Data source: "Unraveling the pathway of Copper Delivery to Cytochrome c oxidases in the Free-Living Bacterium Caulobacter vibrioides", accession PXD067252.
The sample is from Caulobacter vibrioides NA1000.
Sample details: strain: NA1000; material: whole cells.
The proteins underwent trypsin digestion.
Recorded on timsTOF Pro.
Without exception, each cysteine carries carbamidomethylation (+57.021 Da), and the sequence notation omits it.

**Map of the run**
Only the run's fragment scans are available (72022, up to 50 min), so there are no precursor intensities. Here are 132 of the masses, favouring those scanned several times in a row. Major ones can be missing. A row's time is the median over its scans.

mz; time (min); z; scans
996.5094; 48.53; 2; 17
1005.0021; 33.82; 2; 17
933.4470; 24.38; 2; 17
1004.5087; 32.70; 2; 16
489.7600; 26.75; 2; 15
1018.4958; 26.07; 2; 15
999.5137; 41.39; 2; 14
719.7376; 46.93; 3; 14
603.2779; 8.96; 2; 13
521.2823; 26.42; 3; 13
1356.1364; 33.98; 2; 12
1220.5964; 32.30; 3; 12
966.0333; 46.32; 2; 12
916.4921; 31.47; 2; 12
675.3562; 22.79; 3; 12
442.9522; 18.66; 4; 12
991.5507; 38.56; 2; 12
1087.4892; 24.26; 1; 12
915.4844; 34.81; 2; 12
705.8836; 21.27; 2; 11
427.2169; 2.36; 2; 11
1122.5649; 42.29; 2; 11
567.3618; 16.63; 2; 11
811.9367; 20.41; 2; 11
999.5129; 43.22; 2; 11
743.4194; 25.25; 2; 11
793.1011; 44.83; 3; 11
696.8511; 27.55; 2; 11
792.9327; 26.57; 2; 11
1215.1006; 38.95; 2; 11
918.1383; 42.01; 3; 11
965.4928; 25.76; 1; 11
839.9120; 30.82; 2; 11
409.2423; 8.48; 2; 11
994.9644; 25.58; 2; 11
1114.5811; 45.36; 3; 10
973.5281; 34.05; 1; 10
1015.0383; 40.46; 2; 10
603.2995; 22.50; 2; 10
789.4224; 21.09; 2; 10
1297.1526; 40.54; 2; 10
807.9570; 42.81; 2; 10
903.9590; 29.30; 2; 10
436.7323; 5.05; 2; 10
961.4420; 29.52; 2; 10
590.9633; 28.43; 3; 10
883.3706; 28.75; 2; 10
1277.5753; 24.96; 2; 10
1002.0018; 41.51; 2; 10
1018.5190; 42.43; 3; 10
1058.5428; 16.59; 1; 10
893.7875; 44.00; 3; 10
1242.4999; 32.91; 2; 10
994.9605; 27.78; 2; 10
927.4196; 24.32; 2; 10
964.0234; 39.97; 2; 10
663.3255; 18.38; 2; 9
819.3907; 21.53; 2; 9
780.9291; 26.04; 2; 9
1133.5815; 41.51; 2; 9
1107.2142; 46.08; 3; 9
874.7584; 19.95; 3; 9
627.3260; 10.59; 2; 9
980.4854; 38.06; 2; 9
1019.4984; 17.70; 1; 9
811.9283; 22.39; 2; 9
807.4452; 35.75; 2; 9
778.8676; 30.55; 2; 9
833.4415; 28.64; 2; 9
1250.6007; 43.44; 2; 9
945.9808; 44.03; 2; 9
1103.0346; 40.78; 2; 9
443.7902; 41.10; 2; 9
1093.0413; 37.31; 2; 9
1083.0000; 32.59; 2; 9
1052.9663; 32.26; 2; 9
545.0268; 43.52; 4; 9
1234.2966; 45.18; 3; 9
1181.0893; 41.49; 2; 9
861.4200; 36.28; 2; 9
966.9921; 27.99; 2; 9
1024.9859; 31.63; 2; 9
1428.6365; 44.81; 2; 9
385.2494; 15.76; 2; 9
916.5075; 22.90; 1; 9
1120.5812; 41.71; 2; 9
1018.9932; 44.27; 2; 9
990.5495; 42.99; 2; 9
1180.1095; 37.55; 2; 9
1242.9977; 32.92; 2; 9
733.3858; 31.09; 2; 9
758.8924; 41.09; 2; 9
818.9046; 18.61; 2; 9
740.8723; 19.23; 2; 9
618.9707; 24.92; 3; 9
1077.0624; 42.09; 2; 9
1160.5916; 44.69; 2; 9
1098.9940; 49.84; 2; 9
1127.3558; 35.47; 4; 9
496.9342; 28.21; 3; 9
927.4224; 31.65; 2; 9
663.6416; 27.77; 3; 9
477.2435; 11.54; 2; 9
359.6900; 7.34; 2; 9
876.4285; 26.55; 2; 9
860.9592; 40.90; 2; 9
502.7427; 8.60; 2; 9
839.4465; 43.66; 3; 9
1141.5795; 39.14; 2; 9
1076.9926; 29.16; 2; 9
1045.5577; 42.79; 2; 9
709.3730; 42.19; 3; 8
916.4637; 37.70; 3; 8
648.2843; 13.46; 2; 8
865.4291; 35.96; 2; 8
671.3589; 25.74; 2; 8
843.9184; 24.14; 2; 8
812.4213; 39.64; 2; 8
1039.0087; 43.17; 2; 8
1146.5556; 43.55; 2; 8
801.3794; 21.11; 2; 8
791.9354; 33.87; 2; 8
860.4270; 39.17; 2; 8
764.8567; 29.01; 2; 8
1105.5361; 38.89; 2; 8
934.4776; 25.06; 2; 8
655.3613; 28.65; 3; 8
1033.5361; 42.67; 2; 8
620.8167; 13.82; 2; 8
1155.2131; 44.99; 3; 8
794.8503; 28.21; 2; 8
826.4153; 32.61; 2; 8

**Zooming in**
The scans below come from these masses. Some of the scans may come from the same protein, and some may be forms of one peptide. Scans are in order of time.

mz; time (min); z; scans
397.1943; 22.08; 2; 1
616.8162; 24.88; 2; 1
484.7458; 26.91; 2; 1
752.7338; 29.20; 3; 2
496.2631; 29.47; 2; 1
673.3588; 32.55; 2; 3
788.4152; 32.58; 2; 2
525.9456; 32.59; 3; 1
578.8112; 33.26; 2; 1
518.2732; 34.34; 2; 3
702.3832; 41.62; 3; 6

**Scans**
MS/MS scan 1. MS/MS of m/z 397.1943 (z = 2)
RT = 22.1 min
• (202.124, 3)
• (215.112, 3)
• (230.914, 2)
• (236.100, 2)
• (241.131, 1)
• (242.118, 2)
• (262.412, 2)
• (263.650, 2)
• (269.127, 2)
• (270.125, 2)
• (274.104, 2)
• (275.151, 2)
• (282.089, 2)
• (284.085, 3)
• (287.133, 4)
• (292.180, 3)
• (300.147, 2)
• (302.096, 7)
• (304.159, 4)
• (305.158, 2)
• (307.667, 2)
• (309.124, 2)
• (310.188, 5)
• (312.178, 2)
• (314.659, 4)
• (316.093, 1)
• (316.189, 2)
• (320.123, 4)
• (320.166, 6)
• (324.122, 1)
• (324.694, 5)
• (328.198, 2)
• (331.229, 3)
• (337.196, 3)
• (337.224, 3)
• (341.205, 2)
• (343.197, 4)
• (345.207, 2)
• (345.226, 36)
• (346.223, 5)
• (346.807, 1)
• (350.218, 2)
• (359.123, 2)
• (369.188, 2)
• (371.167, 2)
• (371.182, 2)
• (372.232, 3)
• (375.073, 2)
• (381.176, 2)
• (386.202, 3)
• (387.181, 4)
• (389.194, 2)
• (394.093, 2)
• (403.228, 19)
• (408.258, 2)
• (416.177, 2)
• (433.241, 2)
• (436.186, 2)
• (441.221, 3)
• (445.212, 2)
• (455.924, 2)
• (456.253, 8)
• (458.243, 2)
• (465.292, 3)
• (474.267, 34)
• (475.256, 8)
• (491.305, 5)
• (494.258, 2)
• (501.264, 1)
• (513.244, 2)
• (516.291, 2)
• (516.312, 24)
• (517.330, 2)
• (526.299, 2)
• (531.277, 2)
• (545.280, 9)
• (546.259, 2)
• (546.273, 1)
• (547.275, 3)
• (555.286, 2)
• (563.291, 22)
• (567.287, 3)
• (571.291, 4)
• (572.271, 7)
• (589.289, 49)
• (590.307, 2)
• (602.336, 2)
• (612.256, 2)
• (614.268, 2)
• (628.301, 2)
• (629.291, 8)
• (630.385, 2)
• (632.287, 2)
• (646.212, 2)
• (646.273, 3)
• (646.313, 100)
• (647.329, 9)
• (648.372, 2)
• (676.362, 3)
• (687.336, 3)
Ranked matches: {"FGDELGR": "95%"}
Protein: GT1-family glycosyltransferase (CCNA_03455, A0A0H3CEZ7)
Peak assignments: 646.313 y6, 589.289 y5, 345.226 y3, 474.267 y4, 629.291 y6-NH3, 456.253 y4-H2O, 572.271 y5-NH3, 302.096 internal-GDE, 314.659 y6-H2O++, 320.123 b3, 284.085 internal-GDE-H2O, 215.112 y2-NH3, 628.301 y6-H2O, 328.198 y3-NH3

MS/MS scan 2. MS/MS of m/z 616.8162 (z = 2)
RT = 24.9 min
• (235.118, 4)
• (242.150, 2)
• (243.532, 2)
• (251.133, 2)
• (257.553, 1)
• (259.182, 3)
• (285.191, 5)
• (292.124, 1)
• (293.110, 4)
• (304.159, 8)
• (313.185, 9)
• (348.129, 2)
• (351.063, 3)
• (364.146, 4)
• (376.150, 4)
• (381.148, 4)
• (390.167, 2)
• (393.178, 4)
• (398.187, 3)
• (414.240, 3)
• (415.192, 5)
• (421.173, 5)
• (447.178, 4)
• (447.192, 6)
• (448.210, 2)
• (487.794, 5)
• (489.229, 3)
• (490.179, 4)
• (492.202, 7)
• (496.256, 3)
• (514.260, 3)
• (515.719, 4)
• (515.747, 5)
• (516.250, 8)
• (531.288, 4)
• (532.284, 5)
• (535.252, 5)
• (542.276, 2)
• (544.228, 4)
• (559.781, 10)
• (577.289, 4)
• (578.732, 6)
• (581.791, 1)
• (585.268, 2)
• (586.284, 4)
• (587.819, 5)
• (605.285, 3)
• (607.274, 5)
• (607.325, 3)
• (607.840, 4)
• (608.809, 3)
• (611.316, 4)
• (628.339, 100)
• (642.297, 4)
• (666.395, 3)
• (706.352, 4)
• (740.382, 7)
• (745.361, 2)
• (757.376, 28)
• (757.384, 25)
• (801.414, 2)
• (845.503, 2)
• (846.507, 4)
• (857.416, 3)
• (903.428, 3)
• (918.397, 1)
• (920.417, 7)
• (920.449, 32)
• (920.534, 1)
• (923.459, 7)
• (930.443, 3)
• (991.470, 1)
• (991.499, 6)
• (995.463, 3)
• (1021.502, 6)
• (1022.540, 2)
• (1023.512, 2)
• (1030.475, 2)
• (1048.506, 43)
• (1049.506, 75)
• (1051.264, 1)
Ranked matches: {"AIGAYEPVQER": "99%"}
Protein: GT1-family glycosyltransferase (CCNA_03455, A0A0H3CEZ7)
Peak assignments: 628.339 y5, 1048.506 y9, 920.449 y7, 757.384 y6, 313.185 b4, 516.250 y9-NH3++, 304.159 y2, 285.191 a4, 515.747 y9-H2O++, 421.173 internal-GAYE, 415.192 y3-NH3, 293.110 internal-YE, 611.316 y5-NH3, 531.288 y4, 514.260 y4-NH3, 605.285 b6, 903.428 y7-NH3, 242.150 b3, 1030.475 y9-H2O, 390.167 internal-YEP, 801.414 b8, 991.470 y8

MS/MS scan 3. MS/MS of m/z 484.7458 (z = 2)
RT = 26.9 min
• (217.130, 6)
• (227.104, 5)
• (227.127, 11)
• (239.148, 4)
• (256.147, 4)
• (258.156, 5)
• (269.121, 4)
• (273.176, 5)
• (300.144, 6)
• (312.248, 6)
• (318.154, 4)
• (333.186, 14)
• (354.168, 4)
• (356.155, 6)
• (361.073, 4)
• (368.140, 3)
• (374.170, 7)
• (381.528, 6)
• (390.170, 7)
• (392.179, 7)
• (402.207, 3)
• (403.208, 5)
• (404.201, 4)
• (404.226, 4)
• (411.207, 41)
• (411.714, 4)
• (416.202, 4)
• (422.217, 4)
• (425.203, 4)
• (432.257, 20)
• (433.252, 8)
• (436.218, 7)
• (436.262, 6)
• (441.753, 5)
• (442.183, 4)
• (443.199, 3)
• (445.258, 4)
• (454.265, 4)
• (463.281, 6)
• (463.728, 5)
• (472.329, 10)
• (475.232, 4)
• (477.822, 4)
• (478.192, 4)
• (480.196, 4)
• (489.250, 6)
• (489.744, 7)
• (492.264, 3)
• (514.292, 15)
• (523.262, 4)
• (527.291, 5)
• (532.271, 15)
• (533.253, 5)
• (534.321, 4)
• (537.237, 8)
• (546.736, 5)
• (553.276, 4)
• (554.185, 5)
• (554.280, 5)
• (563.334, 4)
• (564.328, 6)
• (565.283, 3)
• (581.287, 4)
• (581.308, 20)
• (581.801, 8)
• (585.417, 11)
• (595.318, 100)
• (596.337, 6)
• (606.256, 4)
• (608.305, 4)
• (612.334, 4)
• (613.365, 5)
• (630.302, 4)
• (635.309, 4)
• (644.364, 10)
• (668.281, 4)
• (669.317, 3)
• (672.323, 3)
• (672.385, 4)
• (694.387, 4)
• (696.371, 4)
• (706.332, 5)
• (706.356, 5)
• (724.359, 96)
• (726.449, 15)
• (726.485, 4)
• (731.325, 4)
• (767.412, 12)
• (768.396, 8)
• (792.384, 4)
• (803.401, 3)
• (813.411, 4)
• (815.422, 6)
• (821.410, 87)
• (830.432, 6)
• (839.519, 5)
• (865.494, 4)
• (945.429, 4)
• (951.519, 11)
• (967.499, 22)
Ranked matches: {"FPEYVSAR": "99%"}
Protein: GT1-family glycosyltransferase (CCNA_03455, A0A0H3CEZ7)
Peak assignments: 595.318 y5, 724.359 y6, 821.410 y7, 411.207 y7++, 432.257 y4, 333.186 y3, 537.237 b4, 392.179 internal-EYV, 374.170 b3, 356.155 b3-H2O, 217.130 a2, 706.356 y6-H2O, 227.104 internal-PE, 354.168 y6-NH3++, 803.401 y7-H2O, 402.207 y7-H2O++

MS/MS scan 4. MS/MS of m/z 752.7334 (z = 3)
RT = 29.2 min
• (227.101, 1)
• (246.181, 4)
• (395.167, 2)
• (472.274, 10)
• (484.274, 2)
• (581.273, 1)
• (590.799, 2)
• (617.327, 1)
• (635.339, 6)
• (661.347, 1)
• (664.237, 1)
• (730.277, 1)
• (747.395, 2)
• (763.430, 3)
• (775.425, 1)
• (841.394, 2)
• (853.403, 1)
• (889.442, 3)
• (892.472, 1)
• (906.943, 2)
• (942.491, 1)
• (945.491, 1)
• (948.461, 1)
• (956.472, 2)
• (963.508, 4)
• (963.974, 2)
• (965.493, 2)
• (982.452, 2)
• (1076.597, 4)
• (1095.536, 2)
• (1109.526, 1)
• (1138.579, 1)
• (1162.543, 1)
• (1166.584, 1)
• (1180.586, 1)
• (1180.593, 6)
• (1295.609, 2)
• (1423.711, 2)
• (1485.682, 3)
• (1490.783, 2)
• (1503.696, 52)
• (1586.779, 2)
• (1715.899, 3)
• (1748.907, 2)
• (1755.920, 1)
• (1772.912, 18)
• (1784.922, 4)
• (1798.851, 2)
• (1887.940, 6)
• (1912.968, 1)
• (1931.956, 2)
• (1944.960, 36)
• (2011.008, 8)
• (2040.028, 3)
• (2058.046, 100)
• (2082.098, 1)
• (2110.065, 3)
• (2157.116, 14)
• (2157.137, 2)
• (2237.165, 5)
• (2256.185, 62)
Ranked matches: {"VVIGDGPQREELAEKYPEVK": "99%"}
Protein: GT1-family glycosyltransferase (CCNA_03455, A0A0H3CEZ7)
Peak assignments: 2058.046 y18, 2256.185 prec, 1944.960 y17, 1772.912 y15, 2157.116 y19, 472.274 y4, 2011.008 b18, 635.339 y5, 1887.940 y16, 1180.593 b11, 1784.922 b16, 963.508 y8, 246.181 y2, 1076.597 y9, 1715.899 y14, 2110.065 b19, 2040.028 y18-H2O, 763.430 y6, 590.799 b11++, 484.274 b5, 1490.783 y12, 963.974 y17-H2O++, 892.472 y7, 227.101 internal-PE, 617.327 y5-H2O
Probably co-isolated: HADAGYDIALACAR, 2+, precursor 752.35. Ions: 395.167 b4, 661.347 y6, 730.277 b7, 1295.609 y12

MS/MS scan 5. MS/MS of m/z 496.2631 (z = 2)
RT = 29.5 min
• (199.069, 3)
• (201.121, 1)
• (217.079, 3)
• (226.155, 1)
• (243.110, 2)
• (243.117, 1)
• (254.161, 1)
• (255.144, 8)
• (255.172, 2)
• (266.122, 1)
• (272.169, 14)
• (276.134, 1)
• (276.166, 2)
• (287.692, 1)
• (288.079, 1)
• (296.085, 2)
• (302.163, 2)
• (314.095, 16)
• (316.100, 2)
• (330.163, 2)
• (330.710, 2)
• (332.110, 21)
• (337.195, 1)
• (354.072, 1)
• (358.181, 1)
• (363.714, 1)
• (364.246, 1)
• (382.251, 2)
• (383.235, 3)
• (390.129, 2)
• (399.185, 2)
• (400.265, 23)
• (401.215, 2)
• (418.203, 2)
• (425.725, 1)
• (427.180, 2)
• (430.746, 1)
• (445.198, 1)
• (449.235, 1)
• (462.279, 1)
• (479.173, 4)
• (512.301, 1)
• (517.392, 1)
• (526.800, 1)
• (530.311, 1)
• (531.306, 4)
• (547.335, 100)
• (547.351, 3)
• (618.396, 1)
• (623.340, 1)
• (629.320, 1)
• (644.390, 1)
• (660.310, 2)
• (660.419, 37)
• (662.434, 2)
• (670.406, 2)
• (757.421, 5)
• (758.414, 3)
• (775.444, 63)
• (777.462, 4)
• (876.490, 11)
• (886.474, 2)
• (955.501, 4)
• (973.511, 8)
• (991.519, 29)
Ranked matches: {"DTDIFKPR": "99%"}
Protein: GT1-family glycosyltransferase (CCNA_03455, A0A0H3CEZ7)
Peak assignments: 547.335 y4, 775.444 y6, 660.419 y5, 991.519 prec, 400.265 y3, 332.110 b3, 314.095 b3-H2O, 272.169 y2, 876.490 y7, 255.144 y2-NH3, 757.421 y6-H2O, 383.235 y3-NH3, 758.414 y6-NH3, 217.079 b2, 199.069 b2-H2O, 330.710 y5++, 427.180 b4-H2O, 330.163 internal-TDI, 530.311 y4-NH3, 254.161 y2-H2O, 226.155 internal-KP, 445.198 b4

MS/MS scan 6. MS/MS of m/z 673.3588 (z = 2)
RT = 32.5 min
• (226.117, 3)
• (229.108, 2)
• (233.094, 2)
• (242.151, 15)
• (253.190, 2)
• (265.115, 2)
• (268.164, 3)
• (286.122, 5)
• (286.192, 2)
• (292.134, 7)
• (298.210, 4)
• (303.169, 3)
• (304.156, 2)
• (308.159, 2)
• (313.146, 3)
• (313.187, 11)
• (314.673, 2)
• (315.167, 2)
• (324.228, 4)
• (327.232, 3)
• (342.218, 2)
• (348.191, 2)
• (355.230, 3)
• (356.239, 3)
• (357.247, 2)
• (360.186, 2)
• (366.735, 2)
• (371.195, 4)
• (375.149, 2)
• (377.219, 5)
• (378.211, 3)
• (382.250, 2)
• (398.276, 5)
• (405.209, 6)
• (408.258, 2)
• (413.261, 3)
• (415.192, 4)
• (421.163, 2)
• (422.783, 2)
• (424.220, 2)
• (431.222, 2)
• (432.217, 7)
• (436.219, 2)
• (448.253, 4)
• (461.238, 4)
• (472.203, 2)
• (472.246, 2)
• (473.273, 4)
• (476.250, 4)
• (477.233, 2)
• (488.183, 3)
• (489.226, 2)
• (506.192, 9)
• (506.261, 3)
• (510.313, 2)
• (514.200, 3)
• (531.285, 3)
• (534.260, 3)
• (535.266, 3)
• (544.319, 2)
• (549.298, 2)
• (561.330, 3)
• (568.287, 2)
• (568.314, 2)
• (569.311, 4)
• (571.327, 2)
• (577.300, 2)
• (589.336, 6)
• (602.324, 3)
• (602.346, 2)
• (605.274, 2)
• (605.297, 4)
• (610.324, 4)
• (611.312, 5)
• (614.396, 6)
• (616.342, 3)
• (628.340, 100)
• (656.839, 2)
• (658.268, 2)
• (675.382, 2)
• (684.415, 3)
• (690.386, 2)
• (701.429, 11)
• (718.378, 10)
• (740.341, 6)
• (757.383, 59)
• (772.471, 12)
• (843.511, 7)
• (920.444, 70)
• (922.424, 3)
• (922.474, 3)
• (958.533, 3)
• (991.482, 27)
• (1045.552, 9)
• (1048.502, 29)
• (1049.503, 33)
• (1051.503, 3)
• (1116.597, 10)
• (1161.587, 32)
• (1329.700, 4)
Compared with scan 2, this peptide measures about 113.09 Da heavier. The peaks in common include scan 2's y2, y4, y5, y6, y7, y8 and y9. Shifted by that mass: scan 2's b3 to 355.230 (b4 here), b6 to 718.378 (b7 here).
Ranked matches: {"LAIGAYEPVQER": "99%"}
Protein: GT1-family glycosyltransferase (CCNA_03455, A0A0H3CEZ7)
Peak assignments: 628.340 y5, 920.444 y7, 757.383 y6, 1049.503 y9 isotope, 1161.587 y10, 1048.502 y9, 991.482 y8, 242.151 internal-AIG, 313.187 internal-AIGA, 718.378 b7, 432.217 y3, 405.209 internal-IGAY, 589.336 b6, 611.312 y5-NH3, 298.210 b3, 610.324 y5-H2O, 415.192 y3-NH3, 355.230 b4, 531.285 y4, 304.156 y2, 571.327 b6-H2O, 408.258 b5-H2O

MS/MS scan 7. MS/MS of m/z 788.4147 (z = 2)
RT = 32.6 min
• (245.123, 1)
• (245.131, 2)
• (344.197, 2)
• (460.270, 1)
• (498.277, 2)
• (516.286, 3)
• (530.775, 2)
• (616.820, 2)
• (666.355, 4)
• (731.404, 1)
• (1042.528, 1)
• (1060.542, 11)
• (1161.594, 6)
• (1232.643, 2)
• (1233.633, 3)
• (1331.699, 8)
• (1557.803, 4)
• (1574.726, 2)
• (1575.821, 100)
Ranked matches: {"LMVATPTMRDELAK": "90%"}
Protein: GT1-family glycosyltransferase (CCNA_03455, A0A0H3CEZ7)
Peak assignments: 1575.821 prec, 1060.542 y9, 1331.699 y12, 1161.594 y10, 666.355 y12++, 516.286 b5, 245.131 b2, 344.197 b3, 616.820 y11++, 530.775 y9++, 1232.643 y11, 498.277 b5-H2O, 731.404 y6, 460.270 y4, 1042.528 y9-H2O

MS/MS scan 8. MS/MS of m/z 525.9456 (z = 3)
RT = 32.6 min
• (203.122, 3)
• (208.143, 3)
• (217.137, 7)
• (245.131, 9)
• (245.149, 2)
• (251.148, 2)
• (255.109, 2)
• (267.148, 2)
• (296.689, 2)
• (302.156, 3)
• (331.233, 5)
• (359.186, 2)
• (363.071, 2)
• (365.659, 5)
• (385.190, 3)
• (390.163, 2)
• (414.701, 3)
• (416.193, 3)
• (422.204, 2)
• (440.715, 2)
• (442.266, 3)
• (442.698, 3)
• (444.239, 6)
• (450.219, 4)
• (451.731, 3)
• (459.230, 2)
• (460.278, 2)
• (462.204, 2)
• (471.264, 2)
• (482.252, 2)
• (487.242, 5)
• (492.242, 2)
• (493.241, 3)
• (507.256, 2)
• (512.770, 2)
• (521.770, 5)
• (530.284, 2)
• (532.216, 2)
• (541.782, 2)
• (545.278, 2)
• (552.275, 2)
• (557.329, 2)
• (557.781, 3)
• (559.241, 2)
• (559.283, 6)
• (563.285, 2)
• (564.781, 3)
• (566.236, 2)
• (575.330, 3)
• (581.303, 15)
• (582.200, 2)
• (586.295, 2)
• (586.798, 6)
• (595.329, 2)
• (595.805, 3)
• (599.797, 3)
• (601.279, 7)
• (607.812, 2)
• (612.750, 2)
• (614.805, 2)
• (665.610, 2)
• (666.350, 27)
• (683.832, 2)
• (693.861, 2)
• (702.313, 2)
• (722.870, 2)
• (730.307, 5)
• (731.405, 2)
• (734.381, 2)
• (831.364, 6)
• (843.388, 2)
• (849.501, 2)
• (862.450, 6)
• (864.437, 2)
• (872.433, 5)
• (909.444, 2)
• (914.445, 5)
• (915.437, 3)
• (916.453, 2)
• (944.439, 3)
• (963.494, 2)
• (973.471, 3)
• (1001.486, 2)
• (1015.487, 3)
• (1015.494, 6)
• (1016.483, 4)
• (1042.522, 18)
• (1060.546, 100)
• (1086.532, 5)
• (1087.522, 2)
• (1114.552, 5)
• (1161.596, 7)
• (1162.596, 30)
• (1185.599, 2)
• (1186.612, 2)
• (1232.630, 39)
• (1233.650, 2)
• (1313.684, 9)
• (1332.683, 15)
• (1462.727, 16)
The same neutral mass as scan 7, in a different charge state and at about the same time. Recurring here: that scan's b2, y4, y6, y9, y10, y11 and y12++.
Ranked matches: {"LMVATPTMRDELAK": "99%"}
Protein: GT1-family glycosyltransferase (CCNA_03455, A0A0H3CEZ7)
Peak assignments: 1060.546 y9, 1232.630 y11, 666.350 y12++, 1042.522 y9-H2O, 1462.727 y13, 581.303 y10++, 245.131 b2, 1313.684 y12-H2O, 601.279 internal-PTMRD, 1161.596 y10, 217.137 a2, 862.450 y7, 521.770 y9-H2O++, 331.233 y3, 302.156 internal-MVA, 442.266 y4-H2O, 532.216 internal-MRDE, 482.252 y8++, 607.812 y11-H2O++, 460.278 y4, 731.405 y6, 963.494 y8, 722.870 y13-H2O++, 595.329 b6-H2O

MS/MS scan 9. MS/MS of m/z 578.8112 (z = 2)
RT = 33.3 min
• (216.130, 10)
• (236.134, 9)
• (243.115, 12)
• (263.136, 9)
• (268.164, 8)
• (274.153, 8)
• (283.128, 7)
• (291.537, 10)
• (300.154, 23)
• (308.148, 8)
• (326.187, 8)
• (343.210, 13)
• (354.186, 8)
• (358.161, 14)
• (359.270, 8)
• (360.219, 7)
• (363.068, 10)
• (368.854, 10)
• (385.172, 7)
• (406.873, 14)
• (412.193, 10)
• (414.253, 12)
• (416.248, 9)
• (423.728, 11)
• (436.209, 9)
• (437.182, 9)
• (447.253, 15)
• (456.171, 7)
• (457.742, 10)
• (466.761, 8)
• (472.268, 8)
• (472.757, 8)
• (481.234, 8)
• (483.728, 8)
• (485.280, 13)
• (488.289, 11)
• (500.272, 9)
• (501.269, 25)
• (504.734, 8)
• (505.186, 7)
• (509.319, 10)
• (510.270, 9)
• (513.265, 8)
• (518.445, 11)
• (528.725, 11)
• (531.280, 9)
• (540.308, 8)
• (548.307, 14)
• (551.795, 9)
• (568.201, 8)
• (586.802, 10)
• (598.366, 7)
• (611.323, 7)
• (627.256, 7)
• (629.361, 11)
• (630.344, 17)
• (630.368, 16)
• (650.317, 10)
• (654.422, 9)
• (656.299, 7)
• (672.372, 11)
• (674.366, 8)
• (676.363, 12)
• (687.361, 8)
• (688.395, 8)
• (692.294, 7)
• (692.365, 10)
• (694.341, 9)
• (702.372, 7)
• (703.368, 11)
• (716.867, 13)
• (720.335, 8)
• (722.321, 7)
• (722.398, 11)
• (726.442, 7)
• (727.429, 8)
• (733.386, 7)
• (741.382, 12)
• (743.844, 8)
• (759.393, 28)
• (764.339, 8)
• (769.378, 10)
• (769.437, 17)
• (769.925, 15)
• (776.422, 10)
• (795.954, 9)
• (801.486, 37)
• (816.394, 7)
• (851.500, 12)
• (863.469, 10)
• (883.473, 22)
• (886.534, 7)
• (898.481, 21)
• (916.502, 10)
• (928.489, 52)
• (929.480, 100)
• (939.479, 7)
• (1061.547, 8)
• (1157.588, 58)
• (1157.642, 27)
Ranked matches: no peptide assigned

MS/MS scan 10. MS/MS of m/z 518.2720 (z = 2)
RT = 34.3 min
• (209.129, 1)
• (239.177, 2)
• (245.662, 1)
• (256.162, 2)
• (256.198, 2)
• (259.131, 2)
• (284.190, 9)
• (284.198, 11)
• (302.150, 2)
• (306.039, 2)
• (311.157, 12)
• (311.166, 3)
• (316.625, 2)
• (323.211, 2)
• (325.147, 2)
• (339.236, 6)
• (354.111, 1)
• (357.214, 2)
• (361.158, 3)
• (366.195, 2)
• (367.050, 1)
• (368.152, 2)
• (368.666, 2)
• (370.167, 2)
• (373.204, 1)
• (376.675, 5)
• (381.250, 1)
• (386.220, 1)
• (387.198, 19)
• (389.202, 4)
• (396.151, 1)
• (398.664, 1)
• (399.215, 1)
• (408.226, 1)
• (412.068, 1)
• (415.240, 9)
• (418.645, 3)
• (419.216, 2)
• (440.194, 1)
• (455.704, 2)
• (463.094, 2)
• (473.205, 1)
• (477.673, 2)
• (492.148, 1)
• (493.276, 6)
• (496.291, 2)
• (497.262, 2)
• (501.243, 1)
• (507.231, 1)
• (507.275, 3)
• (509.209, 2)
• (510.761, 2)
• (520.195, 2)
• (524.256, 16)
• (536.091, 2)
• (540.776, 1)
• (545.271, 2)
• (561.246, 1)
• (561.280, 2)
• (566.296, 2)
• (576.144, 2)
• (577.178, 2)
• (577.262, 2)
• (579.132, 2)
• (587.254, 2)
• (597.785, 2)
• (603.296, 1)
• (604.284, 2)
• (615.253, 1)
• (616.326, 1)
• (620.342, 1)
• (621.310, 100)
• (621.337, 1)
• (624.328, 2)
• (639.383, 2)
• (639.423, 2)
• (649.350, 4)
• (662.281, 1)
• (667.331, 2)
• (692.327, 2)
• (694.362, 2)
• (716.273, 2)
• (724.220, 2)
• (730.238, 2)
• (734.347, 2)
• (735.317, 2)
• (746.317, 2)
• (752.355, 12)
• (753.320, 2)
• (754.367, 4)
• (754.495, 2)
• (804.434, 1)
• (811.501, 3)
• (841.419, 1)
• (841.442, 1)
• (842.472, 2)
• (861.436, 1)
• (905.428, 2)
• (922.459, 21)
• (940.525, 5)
Ranked matches: {"LMVATPTM[Oxidation]R": "25%", "LMVAPTTM[Oxidation]R": "25%"}
The peaks leave doubt about the order of one residue pair.
Protein: GT1-family glycosyltransferase (CCNA_03455, A0A0H3CEZ7), if the peptide is right
Peak assignments (top candidate): 621.310 y5, 922.459 y8, 387.198 y7-H2O++, 311.157 y5++, 415.240 b4, 604.284 y5-NH3, 905.428 y8-NH3, 302.150 y5-H2O++, 861.436 b8, 603.296 y5-H2O

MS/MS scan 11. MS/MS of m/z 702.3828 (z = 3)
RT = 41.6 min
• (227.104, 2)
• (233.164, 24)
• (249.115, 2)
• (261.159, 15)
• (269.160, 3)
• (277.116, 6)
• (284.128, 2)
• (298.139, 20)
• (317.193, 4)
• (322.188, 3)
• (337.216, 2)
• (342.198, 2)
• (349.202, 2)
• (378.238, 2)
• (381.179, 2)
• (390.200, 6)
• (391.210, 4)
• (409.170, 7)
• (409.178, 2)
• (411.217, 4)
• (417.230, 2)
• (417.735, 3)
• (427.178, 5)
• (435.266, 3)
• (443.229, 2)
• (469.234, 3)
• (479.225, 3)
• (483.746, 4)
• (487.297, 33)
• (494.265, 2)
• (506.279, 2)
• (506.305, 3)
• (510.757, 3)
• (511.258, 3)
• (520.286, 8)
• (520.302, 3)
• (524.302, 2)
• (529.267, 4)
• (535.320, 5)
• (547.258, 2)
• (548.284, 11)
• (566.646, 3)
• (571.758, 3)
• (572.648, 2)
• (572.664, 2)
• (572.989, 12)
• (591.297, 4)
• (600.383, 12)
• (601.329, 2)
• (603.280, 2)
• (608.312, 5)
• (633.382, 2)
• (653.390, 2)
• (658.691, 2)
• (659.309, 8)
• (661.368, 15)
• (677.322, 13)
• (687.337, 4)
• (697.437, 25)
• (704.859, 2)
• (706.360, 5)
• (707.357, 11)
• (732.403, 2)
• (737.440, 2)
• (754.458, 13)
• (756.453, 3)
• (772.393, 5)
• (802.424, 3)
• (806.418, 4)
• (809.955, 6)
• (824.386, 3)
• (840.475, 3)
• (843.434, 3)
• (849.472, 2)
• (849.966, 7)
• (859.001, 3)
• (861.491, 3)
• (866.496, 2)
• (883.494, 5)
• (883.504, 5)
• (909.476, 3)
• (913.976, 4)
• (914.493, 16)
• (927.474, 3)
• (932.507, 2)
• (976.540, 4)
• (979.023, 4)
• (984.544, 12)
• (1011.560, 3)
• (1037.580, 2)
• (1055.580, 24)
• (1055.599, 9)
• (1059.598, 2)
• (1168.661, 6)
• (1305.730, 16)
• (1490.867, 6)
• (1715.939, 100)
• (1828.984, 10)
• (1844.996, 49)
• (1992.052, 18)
Ranked matches: {"LFEPEAIHIATEGPIGLAAR": "99%"}
Protein: GT1-family glycosyltransferase (CCNA_03455, A0A0H3CEZ7)
Peak assignments: 1715.939 y17, 1844.996 y18, 487.297 y5, 697.437 y7, 1055.580 y11, 233.164 a2, 298.139 internal-PEA, 1992.052 y19, 1305.730 y13, 914.493 y18-NH3++, 661.368 internal-PEAIHI, 261.159 b2, 754.458 y8, 984.544 y10, 600.383 y6, 548.284 internal-PEAIH, 849.966 y17-NH3++, 390.200 b3, 277.116 internal-FE, 1168.661 y12, 809.955 y16++, 883.504 y9, 913.976 y18-H2O++, 687.337 b6, 317.193 y3, 322.188 internal-AIH, 469.234 b8++, 849.472 y17-H2O++, 227.104 internal-EP, 1037.580 y11-H2O, 737.440 y8-NH3, 704.859 b13++, 572.648 y17+++

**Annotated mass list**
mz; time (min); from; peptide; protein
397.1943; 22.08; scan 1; FGDELGR; GT1-family glycosyltransferase (A0A0H3CEZ7)
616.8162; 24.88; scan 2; AIGAYEPVQER; GT1-family glycosyltransferase (A0A0H3CEZ7)
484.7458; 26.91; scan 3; FPEYVSAR; GT1-family glycosyltransferase (A0A0H3CEZ7)
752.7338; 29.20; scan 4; VVIGDGPQREELAEKYPEVK; GT1-family glycosyltransferase (A0A0H3CEZ7)
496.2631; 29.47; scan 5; DTDIFKPR; GT1-family glycosyltransferase (A0A0H3CEZ7)
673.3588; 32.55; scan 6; LAIGAYEPVQER; GT1-family glycosyltransferase (A0A0H3CEZ7)
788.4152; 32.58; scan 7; LMVATPTMRDELAK; GT1-family glycosyltransferase (A0A0H3CEZ7)
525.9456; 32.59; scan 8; LMVATPTMRDELAK; GT1-family glycosyltransferase (A0A0H3CEZ7)
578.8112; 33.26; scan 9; unassigned; -
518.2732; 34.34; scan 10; LMVATPTM[Oxidation]R (only a guess); GT1-family glycosyltransferase (A0A0H3CEZ7), if the peptide is right
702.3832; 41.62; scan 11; LFEPEAIHIATEGPIGLAAR; GT1-family glycosyltransferase (A0A0H3CEZ7)

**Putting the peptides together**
- Scans 1, 2, 3, 4, 5, 6, 7, 8 and 11: 8 peptides of GT1-family glycosyltransferase (CCNA_03455, A0A0H3CEZ7). These scans cover residues 56-67, 70-89, 107-114, 136-149, 163-170, 211-230 and 236-242 of its 363 residues. Scan 10 may belong here too.